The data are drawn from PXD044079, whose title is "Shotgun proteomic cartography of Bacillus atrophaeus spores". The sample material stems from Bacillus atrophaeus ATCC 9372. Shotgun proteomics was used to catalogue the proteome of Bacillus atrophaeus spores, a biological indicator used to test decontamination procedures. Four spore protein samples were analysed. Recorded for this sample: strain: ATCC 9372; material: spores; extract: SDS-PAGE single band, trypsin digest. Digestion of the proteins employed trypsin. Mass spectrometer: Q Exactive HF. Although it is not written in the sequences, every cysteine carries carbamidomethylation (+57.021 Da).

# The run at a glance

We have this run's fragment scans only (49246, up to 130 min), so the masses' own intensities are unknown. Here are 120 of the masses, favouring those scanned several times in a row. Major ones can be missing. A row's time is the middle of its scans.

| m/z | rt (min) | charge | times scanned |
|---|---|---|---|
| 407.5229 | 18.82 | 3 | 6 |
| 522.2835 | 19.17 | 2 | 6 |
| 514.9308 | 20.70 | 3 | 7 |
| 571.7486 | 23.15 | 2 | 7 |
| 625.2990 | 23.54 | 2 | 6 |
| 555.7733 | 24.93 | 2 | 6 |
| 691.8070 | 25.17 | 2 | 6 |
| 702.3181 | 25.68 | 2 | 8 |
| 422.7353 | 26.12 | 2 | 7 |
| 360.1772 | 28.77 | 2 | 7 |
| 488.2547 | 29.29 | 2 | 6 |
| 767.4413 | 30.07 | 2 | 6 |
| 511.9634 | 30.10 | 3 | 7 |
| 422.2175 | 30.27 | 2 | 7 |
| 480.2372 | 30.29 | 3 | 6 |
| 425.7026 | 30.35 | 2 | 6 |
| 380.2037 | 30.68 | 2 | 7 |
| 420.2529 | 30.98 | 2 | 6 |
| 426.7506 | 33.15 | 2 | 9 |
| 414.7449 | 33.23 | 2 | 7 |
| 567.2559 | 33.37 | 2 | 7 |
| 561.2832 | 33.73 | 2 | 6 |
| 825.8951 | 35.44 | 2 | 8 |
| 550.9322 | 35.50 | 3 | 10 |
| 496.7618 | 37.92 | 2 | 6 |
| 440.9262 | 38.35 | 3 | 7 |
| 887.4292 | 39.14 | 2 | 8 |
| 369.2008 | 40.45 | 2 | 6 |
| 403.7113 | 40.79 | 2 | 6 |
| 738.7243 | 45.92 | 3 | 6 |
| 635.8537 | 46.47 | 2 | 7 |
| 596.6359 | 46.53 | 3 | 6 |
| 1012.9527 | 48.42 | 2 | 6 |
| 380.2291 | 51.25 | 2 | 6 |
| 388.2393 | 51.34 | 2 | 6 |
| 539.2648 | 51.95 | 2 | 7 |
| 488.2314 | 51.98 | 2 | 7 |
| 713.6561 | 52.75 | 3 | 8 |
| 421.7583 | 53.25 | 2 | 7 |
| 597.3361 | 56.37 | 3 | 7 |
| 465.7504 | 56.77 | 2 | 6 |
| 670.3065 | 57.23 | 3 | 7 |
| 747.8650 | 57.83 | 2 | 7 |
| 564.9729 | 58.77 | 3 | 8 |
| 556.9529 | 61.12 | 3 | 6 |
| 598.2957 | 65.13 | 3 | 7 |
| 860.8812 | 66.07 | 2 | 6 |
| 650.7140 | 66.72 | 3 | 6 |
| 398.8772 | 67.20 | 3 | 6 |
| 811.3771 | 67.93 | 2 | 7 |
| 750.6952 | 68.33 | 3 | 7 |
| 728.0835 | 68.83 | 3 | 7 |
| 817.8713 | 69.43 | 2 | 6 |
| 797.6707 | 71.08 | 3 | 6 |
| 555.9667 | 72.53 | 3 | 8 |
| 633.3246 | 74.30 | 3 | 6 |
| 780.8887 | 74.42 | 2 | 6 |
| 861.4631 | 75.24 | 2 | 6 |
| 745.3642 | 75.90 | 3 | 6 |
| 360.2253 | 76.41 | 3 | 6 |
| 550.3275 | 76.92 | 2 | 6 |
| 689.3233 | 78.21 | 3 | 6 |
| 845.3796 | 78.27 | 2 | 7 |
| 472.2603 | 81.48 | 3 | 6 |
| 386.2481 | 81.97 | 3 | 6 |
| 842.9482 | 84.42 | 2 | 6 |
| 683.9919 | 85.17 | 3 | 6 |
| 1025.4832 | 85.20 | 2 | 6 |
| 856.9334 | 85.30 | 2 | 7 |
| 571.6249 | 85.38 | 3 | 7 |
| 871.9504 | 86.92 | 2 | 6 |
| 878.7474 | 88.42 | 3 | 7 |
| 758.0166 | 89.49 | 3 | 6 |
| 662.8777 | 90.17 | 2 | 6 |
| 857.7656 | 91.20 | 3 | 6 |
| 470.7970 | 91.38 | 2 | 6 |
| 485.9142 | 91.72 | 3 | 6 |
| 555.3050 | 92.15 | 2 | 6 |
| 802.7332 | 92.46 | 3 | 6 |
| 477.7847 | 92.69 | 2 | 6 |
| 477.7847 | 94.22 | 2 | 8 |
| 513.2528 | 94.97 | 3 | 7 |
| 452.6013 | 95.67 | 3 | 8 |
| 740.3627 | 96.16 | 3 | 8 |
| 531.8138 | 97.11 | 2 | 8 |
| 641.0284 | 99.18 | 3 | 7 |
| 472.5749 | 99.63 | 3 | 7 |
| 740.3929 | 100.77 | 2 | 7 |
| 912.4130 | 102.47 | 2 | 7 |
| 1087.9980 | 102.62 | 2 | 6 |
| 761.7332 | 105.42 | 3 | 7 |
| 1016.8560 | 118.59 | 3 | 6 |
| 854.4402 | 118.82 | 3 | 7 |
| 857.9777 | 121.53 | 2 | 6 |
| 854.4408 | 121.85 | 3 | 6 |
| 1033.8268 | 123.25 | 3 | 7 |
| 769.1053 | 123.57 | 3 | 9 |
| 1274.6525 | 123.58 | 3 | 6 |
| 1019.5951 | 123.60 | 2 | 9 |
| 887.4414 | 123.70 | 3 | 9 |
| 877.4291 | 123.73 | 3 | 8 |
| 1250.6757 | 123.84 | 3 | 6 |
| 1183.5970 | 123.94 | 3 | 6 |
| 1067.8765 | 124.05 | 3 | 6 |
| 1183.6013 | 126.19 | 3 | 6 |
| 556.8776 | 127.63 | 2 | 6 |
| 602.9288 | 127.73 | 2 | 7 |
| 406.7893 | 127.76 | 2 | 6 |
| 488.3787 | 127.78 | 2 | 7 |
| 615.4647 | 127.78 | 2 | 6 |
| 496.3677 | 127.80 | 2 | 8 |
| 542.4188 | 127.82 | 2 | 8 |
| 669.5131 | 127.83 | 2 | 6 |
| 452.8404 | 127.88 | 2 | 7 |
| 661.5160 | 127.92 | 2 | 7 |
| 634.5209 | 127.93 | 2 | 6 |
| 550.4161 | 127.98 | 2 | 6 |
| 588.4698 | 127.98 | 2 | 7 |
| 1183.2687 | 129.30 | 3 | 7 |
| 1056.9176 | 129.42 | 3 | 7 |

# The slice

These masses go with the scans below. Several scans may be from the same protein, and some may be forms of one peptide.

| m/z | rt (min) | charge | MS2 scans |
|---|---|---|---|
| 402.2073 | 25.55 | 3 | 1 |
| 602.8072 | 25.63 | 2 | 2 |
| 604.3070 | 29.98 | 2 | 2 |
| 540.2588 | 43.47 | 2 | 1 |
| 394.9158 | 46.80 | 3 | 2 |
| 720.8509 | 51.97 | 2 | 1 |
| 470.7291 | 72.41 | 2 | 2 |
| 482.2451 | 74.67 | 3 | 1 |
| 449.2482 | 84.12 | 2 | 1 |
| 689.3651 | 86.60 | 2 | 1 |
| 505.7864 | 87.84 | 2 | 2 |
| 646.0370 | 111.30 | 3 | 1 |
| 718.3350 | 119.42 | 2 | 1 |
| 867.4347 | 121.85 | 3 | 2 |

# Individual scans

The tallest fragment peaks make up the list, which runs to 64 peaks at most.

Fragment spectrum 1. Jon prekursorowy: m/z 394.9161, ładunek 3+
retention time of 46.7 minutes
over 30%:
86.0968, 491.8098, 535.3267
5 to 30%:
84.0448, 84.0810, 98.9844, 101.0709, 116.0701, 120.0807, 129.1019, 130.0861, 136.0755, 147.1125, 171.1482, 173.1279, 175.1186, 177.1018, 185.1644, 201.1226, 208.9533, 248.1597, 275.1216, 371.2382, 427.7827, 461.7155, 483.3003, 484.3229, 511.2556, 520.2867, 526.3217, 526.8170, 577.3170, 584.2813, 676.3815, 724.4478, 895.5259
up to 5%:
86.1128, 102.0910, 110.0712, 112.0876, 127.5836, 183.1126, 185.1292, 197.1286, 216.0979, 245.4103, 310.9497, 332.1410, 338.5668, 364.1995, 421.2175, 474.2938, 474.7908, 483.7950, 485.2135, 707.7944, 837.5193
Explained peaks: 84.0448 is immonium Q-NH3, 86.0968 is immonium L/I, 101.0709 is immonium Q, 112.0876 is immonium R-NH3, 173.1279 is a2+, 175.1186 is y1+, 183.1126 is b2-H2O+, 197.1286 is internal-PV, 201.1226 is b2+, 216.0979 is internal-SQ, 371.2382 is y6++, 427.7827 is y7++, 483.3003 is y8-NH3++, 484.3229 is y4+, 491.8098 is y8++, 526.3217 is y9-H2O++, 526.8170 is y9-NH3++, 535.3267 is y9++, 724.4478 is y6-NH3+, 895.5259 is b8+
Sequence: LSQLTRPVIR
Confidence: confident, 99%
Next best: none
Source protein: YugS (BATR1942_13485, A0ABN3ZC52)

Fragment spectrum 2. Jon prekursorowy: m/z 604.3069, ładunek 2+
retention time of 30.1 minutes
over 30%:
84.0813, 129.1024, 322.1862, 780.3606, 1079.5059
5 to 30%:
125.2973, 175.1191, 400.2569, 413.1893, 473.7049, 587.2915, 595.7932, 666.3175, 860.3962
Explained peaks: 84.0813 is immonium K-NH3, 175.1191 is y1+, 322.1862 is y2+, 595.7932 is precursor-NH3++, 666.3175 is y5+, 780.3606 is y6+, 1079.5059 is y9+
Sequence: KGEINQSEFR
Confidence: confident, 99%
Next best: none
Source protein: YugS (BATR1942_13485, A0ABN3ZC52)

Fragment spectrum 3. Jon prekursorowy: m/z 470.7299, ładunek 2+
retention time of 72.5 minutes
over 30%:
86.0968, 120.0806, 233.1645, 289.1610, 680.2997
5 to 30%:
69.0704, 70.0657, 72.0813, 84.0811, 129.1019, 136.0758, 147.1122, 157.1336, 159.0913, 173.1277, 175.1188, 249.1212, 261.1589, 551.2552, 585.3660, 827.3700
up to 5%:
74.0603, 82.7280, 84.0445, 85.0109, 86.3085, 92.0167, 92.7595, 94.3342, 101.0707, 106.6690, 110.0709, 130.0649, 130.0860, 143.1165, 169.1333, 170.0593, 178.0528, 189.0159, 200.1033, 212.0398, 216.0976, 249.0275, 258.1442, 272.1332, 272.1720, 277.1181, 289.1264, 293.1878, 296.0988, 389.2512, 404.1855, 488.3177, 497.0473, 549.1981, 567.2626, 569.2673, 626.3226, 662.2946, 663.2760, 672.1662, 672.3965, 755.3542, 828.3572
Explained peaks: 84.0445 is immonium E-H2O, 86.0968 is immonium L/I, 120.0806 is immonium F, 175.1188 is y1+, 233.1645 is a2+, 249.1212 is internal-FE-CO, 261.1589 is b2+, 272.1332 is y2-NH3+, 277.1181 is internal-FE, 289.1610 is y2+, 404.1855 is y3+, 551.2552 is y4+, 662.2946 is y5-H2O+, 663.2760 is y5-NH3+, 680.2997 is y5+, 827.3700 is y6+
Sequence: IFEFDNR
Confidence: confident, 99%
Next best: none
Source protein: YugS (BATR1942_13485, A0ABN3ZC52)

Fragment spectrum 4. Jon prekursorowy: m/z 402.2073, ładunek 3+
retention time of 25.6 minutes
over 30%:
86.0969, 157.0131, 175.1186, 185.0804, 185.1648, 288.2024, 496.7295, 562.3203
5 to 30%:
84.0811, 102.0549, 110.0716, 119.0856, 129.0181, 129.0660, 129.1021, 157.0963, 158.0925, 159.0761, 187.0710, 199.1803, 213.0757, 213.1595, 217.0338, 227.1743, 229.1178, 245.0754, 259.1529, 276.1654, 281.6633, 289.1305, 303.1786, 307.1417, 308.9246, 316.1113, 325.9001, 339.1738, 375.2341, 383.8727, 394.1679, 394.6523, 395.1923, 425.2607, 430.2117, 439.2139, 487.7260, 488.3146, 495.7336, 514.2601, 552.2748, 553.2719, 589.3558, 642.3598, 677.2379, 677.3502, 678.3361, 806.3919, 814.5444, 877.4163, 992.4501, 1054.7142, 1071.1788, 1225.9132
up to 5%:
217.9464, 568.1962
Explained peaks: 86.0969 is immonium L/I, 102.0549 is immonium E, 110.0716 is immonium H, 158.0925 is y1-NH3+, 159.0761 is internal-DA-CO, 175.1186 is y1+, 185.1648 is a2+, 187.0710 is internal-DA, 213.1595 is b2+, 229.1178 is internal-LD, 245.0754 is internal-ED, 281.6633 is y4++, 288.2024 is y2+, 316.1113 is internal-DAE, 339.1738 is y5++, 425.2607 is y3+, 430.2117 is y7-H2O++, 439.2139 is y7++, 487.7260 is y8-H2O++, 496.7295 is y8++, 553.2719 is y9++, 562.3203 is y4+, 677.3502 is y5+, 806.3919 is y6+, 877.4163 is y7+, 992.4501 is y8+
Sequence: VLDAEDHHIR
Confidence: confident, 99%
Next best: none
Source protein: YugS (BATR1942_13485, A0ABN3ZC52)

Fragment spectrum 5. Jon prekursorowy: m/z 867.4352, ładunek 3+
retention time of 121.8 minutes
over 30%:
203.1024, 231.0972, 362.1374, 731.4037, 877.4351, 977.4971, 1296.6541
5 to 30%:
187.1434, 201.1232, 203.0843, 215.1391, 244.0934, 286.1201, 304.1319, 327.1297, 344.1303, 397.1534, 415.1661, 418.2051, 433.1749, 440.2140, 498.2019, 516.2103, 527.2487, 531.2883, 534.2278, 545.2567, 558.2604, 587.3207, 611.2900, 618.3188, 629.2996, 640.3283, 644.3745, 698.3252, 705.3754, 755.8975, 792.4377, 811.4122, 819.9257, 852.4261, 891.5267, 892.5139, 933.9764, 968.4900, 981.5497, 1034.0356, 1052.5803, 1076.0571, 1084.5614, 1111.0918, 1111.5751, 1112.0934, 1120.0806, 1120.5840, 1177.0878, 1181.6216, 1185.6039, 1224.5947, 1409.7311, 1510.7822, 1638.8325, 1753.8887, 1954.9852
Explained peaks: 187.1434 is internal-TI-CO, 201.1232 is internal-IS, 203.0843 is internal-MA, 203.1024 is a2+, 215.1391 is internal-TI, 231.0972 is b2+, 244.0934 is internal-DQ, 286.1201 is internal-MAT-H2O, 304.1319 is internal-MAT, 344.1303 is b3-H2O+, 362.1374 is b3+, 415.1661 is b4-H2O+, 418.2051 is y3+, 433.1749 is b4+, 516.2103 is b5-H2O+, 531.2883 is y4+, 534.2278 is b5+, 629.2996 is b6-H2O+, 644.3745 is y5+, 705.3754 is y12++, 731.4037 is y6+, 755.8975 is y13++, 811.4122 is y14-NH3++, 819.9257 is y14++, 877.4351 is y15++, 933.9764 is y16++, 968.4900 is y17-H2O++, 977.4971 is y17++, 981.5497 is y8+, 1034.0356 is y18++, 1052.5803 is y9+, 1076.0571 is y19-NH3++, 1084.5614 is y19++, 1111.0918 is y20-H2O++, 1111.5751 is y20-NH3++, 1120.0806 is y20++, 1120.5840 is y20++ 13C, 1177.0878 is y21-NH3++, 1181.6216 is y10+, 1185.6039 is y21++, 1296.6541 is y11+, 1409.7311 is y12+, 1510.7822 is y13+, 1638.8325 is y14+, 1753.8887 is y15+
Sequence: TEMATISIDQTIDEAIHSIINER
Confidence: confident, 99%
Next best: none
Source protein: YugS (BATR1942_13485, A0ABN3ZC52)

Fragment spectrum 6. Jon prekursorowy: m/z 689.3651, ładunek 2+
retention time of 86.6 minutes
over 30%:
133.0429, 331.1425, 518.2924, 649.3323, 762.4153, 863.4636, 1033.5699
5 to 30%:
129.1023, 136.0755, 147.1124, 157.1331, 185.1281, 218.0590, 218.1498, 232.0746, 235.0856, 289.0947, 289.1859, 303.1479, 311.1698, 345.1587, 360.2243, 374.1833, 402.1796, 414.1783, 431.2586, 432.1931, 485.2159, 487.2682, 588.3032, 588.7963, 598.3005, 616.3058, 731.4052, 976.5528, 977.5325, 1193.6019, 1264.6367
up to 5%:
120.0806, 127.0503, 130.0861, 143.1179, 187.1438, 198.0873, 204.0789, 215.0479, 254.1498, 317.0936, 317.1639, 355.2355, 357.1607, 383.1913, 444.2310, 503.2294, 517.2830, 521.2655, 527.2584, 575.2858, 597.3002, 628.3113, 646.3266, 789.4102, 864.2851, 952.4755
Explained peaks: 129.1023 is y1-H2O+, 130.0861 is y1-NH3+, 133.0429 is immonium C(cam), 147.1124 is y1+, 157.1331 is a2+, 185.1281 is b2+, 204.0789 is internal-AC-CO, 218.0590 is internal-CG, 218.1498 is y2+, 232.0746 is internal-AC, 289.0947 is internal-ACG, 289.1859 is y3+, 317.1639 is a3+, 331.1425 is internal-CGL, 345.1587 is b3+, 360.2243 is y4+, 374.1833 is a4+, 402.1796 is b4+, 431.2586 is y5+, 432.1931 is internal-CGLT, 517.2830 is y11++, 518.2924 is y6+, 588.3032 is y12-H2O++, 597.3002 is y12++, 598.3005 is b6-H2O+, 616.3058 is b6+, 649.3323 is y7+, 762.4153 is y8+, 863.4636 is y9+, 976.5528 is y10+, 1033.5699 is y11+, 1193.6019 is y12+, 1264.6367 is y13+
Sequence: IACGLTLMSAAAAK
Confidence: confident, 99%
Next best: none
Source protein: Inner membrane protein YgaP-like transmembrane domain-containing protein (BATR1942_00805, A0ABN3Z5C4)

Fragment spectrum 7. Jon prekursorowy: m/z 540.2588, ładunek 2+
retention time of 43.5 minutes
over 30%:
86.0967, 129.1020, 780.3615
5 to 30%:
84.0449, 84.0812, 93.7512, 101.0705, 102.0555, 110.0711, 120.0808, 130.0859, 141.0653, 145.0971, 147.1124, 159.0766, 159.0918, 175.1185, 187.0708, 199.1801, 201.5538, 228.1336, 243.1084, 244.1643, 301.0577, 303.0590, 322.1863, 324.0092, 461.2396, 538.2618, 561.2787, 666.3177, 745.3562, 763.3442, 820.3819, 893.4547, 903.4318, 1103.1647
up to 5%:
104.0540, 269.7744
Relative to scan 2, this peptide measures about 128.10 Da lighter. Shared peaks include that scan's y1+, y2+, y5+ and y6+.
Explained peaks: 84.0449 is immonium E-H2O, 86.0967 is immonium L/I, 101.0705 is immonium Q, 102.0555 is immonium E, 120.0808 is immonium F, 159.0766 is a2+, 175.1185 is y1+, 187.0708 is b2+, 228.1336 is internal-IN, 243.1084 is internal-NQ, 322.1863 is y2+, 538.2618 is y4+, 666.3177 is y5+, 780.3615 is y6+
Sequence: GEINQSEFR
Confidence: confident, 99%
Next best: none
Source protein: YugS (BATR1942_13485, A0ABN3ZC52)

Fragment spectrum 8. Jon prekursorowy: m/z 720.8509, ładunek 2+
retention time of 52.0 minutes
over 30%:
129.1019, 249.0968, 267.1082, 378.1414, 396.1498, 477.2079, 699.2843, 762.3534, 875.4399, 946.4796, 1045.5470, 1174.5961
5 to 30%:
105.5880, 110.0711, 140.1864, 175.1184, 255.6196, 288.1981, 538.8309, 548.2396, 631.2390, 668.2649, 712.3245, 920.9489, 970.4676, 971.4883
Explained peaks: 110.0711 is immonium H, 175.1184 is y1+, 249.0968 is b2-H2O+, 267.1082 is b2+, 288.1981 is y2+, 378.1414 is b3-H2O+, 396.1498 is b3+, 477.2079 is b4-H2O+, 548.2396 is b5-H2O+, 712.3245 is precursor-NH3++, 762.3534 is y6+, 875.4399 is y7+, 946.4796 is y8+, 1045.5470 is y9+, 1174.5961 is y10+
Sequence: EHEVAISEEELR
Confidence: confident, 99%
Next best: none
Source protein: YugS (BATR1942_13485, A0ABN3ZC52)

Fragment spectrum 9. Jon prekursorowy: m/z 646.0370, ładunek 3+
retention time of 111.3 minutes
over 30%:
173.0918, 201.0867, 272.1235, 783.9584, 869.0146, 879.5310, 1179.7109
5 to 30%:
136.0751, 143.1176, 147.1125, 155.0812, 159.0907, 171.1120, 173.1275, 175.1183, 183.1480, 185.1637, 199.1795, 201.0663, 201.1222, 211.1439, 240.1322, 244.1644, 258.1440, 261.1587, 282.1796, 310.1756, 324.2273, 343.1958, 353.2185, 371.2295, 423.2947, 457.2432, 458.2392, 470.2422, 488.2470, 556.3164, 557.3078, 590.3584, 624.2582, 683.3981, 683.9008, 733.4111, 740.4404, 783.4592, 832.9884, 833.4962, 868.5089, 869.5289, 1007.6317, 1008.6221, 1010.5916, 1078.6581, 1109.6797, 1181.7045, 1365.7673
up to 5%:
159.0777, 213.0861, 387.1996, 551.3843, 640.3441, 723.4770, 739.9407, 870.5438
Explained peaks: 136.0751 is immonium Y, 143.1176 is internal-AV-CO, 147.1125 is y1+, 159.0907 is immonium W, 171.1120 is internal-AV, 173.0918 is a2+, 173.1275 is internal-SL-CO, 183.1480 is internal-PL-CO, 201.0867 is b2+, 201.1222 is internal-SL, 211.1439 is internal-PL, 240.1322 is internal-AVS-H2O, 258.1440 is internal-AVS, 272.1235 is b3+, 310.1756 is y2+, 324.2273 is internal-PLI, 371.2295 is internal-AVSL, 387.1996 is internal-SLW, 423.2947 is internal-PLIV, 457.2432 is y3+, 488.2470 is internal-SLWT, 556.3164 is y4+, 590.3584 is y10++, 683.3981 is y11++, 683.9008 is y11++ 13C, 739.9407 is y12++, 740.4404 is y12++ 13C, 783.4592 is y13++, 783.9584 is y13++ 13C, 832.9884 is y14++, 833.4962 is y14++ 13C, 868.5089 is y15++, 869.0146 is y15++ 13C, 879.5310 is y7+, 1007.6317 is y8+, 1078.6581 is y9+, 1179.7109 is y10+
Sequence: AEAVSLWTAKPLIVFYK
Confidence: confident, 99%
Next best: none
Source protein: YugS (BATR1942_13485, A0ABN3ZC52)

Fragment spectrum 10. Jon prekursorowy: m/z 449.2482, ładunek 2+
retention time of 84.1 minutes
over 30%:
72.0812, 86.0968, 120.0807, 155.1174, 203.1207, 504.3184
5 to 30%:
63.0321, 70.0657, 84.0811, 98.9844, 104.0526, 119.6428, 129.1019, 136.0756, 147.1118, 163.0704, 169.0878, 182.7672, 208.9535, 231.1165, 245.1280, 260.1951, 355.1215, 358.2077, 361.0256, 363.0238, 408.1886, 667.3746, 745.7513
Explained peaks: 70.0657 is immonium P, 72.0812 is immonium V, 84.0811 is immonium K-NH3, 86.0968 is immonium L/I, 104.0526 is immonium M, 120.0807 is immonium F, 129.1019 is y1-H2O+, 136.0756 is immonium Y, 147.1118 is y1+, 203.1207 is a2+, 231.1165 is b2+, 245.1280 is internal-PF, 260.1951 is y2+, 358.2077 is internal-PFI, 408.1886 is internal-YPF, 504.3184 is y4+, 667.3746 is y5+
Sequence: VMYPFIK
Confidence: fairly confident, 95%
Next best: none
Source protein: YugS (BATR1942_13485, A0ABN3ZC52)

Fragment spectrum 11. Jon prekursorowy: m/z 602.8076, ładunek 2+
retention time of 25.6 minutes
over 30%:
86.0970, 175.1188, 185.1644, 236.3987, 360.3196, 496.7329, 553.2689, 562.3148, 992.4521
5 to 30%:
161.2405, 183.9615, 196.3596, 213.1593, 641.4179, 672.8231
The same neutral mass as scan 4, in a different charge state and at about the same time. The peaks in common include scan 4's b2+, y1+, y4+, y8+, y8++ and y9++.
Explained peaks: 86.0970 is immonium L/I, 175.1188 is y1+, 185.1644 is a2+, 213.1593 is b2+, 496.7329 is y8++, 553.2689 is y9++, 562.3148 is y4+, 992.4521 is y8+
Sequence: VLDAEDHHIR
Confidence: fairly confident, 90%
Next best: none
Source protein: YugS (BATR1942_13485, A0ABN3ZC52)

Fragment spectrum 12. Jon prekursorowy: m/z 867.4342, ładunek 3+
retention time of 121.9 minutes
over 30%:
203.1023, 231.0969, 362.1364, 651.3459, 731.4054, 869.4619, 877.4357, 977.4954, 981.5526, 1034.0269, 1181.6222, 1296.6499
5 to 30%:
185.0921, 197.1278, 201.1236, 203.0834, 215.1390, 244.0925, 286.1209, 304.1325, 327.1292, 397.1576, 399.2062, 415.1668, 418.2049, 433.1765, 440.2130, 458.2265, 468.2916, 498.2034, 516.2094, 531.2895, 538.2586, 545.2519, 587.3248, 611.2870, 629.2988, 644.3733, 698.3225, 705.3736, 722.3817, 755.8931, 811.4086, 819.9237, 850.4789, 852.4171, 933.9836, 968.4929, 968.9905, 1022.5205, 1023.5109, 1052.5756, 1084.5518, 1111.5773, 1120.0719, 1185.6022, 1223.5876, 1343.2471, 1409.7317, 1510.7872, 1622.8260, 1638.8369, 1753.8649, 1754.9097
Same precursor as scan 5 and at about the same time. The peaks in common include scan 5's y15+, y15++, y16++, y17++, y18++, y19++, y20++ and y21++.
Explained peaks: 197.1278 is internal-TI-H2O, 201.1236 is internal-IS, 203.0834 is internal-MA, 203.1023 is a2+, 215.1390 is internal-TI, 231.0969 is b2+, 244.0925 is internal-DQ, 286.1209 is internal-MAT-H2O, 304.1325 is internal-MAT, 362.1364 is b3+, 415.1668 is b4-H2O+, 418.2049 is y3+, 433.1765 is b4+, 458.2265 is internal-IDQT, 516.2094 is b5-H2O+, 531.2895 is y4+, 629.2988 is b6-H2O+, 644.3733 is y5+, 705.3736 is y12++, 731.4054 is y6+, 755.8931 is y13++, 811.4086 is y14-NH3++, 819.9237 is y14++, 877.4357 is y15++, 933.9836 is y16++, 968.4929 is y17-H2O++, 968.9905 is y17-NH3++, 977.4954 is y17++, 981.5526 is y8+, 1034.0269 is y18++, 1052.5756 is y9+, 1084.5518 is y19++, 1111.5773 is y20-NH3++, 1120.0719 is y20++, 1181.6222 is y10+, 1185.6022 is y21++, 1296.6499 is y11+, 1409.7317 is y12+, 1510.7872 is y13+, 1638.8369 is y14+, 1753.8649 is y15+
Sequence: TEMATISIDQTIDEAIHSIINER
Confidence: confident, 99%
Next best: none
Source protein: YugS (BATR1942_13485, A0ABN3ZC52)

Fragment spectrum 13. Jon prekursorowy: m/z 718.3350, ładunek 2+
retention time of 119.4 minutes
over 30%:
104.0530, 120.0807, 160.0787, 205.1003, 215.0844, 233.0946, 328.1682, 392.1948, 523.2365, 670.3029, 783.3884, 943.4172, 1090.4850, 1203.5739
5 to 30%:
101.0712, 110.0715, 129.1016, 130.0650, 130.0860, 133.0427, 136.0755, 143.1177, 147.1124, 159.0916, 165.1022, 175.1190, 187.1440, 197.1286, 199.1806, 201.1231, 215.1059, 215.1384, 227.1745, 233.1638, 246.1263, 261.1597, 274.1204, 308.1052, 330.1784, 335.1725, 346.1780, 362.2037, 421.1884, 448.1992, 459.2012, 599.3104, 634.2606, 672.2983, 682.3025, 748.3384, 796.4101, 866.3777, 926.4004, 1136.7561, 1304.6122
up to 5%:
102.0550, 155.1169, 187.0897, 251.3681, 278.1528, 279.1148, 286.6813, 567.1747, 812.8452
Explained peaks: 104.0530 is immonium M, 120.0807 is immonium F, 129.1016 is y1-H2O+, 130.0860 is y1-NH3+, 133.0427 is immonium C(cam), 147.1124 is y1+, 187.1440 is internal-TL-CO, 197.1286 is internal-TL-H2O, 205.1003 is a2+, 215.0844 is b2-H2O+, 215.1384 is internal-TL, 233.0946 is b2+, 233.1638 is internal-LF-CO, 246.1263 is internal-CI-CO, 261.1597 is internal-LF, 274.1204 is internal-CI, 278.1528 is y2+, 279.1148 is internal-FM, 308.1052 is internal-FC, 328.1682 is b3-H2O+, 335.1725 is y3+, 346.1780 is b3+, 362.2037 is internal-TLF, 392.1948 is y4+, 421.1884 is internal-LFC, 523.2365 is y5+, 670.3029 is y6+, 783.3884 is y7+, 943.4172 is y8+, 1090.4850 is y9+, 1203.5739 is y10+, 1304.6122 is y11+
Sequence: MTLFCIFMGGMK
Confidence: confident, 99%
Next best: none
Source protein: Inner membrane protein YgaP-like transmembrane domain-containing protein (BATR1942_00805, A0ABN3Z5C4)

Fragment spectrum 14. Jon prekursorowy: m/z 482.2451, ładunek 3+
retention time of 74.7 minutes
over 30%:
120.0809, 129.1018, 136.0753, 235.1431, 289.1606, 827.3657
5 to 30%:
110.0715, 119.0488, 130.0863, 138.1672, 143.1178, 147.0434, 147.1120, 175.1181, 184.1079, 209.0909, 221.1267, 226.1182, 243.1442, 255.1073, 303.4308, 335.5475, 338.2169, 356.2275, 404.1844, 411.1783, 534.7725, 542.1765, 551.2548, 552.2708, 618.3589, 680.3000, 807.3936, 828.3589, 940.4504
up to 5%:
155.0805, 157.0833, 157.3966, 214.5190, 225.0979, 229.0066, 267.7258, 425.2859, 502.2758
Relative to scan 3, this peptide measures about 504.27 Da heavier. Shared peaks include scan 3's y1+, y2+, y3+, y4+, y5+ and y6+.
Explained peaks: 120.0809 is immonium F, 136.0753 is immonium Y, 175.1181 is y1+, 235.1431 is a2+, 243.1442 is internal-NK, 289.1606 is y2+, 356.2275 is internal-NKI, 404.1844 is y3+, 534.7725 is y8++, 551.2548 is y4+, 618.3589 is b5+, 680.3000 is y5+, 827.3657 is y6+, 940.4504 is y7+
Sequence: YVNKIFEFDNR
Confidence: confident, 99%
Next best: none
Source protein: YugS (BATR1942_13485, A0ABN3ZC52)

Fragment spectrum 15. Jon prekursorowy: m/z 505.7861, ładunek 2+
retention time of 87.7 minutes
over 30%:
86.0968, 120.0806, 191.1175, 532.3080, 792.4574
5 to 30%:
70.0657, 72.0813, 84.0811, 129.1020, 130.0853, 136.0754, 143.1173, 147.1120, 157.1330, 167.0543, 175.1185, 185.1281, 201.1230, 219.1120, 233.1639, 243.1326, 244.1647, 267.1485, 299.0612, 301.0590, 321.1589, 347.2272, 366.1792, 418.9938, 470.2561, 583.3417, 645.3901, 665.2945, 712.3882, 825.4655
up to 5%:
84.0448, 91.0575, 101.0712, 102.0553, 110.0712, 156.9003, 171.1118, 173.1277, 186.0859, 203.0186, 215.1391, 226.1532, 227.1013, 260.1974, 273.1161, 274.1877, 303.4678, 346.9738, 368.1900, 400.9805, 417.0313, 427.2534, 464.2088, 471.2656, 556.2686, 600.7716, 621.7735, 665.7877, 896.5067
Explained peaks: 84.0448 is immonium Q-NH3, 84.0811 is immonium K-NH3, 86.0968 is immonium L/I, 101.0712 is immonium Q, 120.0806 is immonium F, 129.1020 is y1-H2O+, 130.0853 is y1-NH3+, 143.1173 is internal-LG-CO, 147.1120 is y1+, 171.1118 is internal-LG, 173.1277 is internal-SI-CO, 186.0859 is internal-GQ, 191.1175 is a2+, 201.1230 is internal-SI, 219.1120 is b2+, 260.1974 is y2+, 273.1161 is internal-GQS, 347.2272 is y3+, 366.1792 is b3+, 532.3080 is y5+, 645.3901 is y6+, 792.4574 is y7+
Sequence: AFFLGQSIK
Confidence: confident, 99%
Next best: none
Source protein: YugS (BATR1942_13485, A0ABN3ZC52)

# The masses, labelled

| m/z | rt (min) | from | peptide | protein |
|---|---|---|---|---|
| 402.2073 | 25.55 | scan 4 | VLDAEDHHIR | YugS (A0ABN3ZC52) |
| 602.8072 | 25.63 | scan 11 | VLDAEDHHIR | YugS (A0ABN3ZC52) |
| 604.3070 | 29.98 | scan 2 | KGEINQSEFR | YugS (A0ABN3ZC52) |
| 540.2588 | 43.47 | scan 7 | GEINQSEFR | YugS (A0ABN3ZC52) |
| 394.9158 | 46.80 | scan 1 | LSQLTRPVIR | YugS (A0ABN3ZC52) |
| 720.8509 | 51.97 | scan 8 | EHEVAISEEELR | YugS (A0ABN3ZC52) |
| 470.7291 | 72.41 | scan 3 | IFEFDNR | YugS (A0ABN3ZC52) |
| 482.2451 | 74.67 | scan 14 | YVNKIFEFDNR | YugS (A0ABN3ZC52) |
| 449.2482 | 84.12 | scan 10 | VMYPFIK | YugS (A0ABN3ZC52) |
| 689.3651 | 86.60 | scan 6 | IACGLTLMSAAAAK | Inner membrane protein YgaP-like transmembrane domain-containing protein (A0ABN3Z5C4) |
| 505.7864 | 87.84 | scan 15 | AFFLGQSIK | YugS (A0ABN3ZC52) |
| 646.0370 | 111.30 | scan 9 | AEAVSLWTAKPLIVFYK | YugS (A0ABN3ZC52) |
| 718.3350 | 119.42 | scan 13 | MTLFCIFMGGMK | Inner membrane protein YgaP-like transmembrane domain-containing protein (A0ABN3Z5C4) |
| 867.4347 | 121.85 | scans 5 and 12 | TEMATISIDQTIDEAIHSIINER | YugS (A0ABN3ZC52) |

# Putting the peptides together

- Scans 1, 2, 3, 4, 5, 7, 8, 9, 10, 11, 12, 14 and 15: 11 peptides of YugS (BATR1942_13485, A0ABN3ZC52). These scans cover residues 131-154, 174-185, 194-214, 224-246, 272-290 and 411-420 of its 429 residues.
- Scans 6 and 13: 2 peptides of Inner membrane protein YgaP-like transmembrane domain-containing protein (BATR1942_00805, A0ABN3Z5C4). These scans cover residues 14-27 and 36-47 of its 76 residues.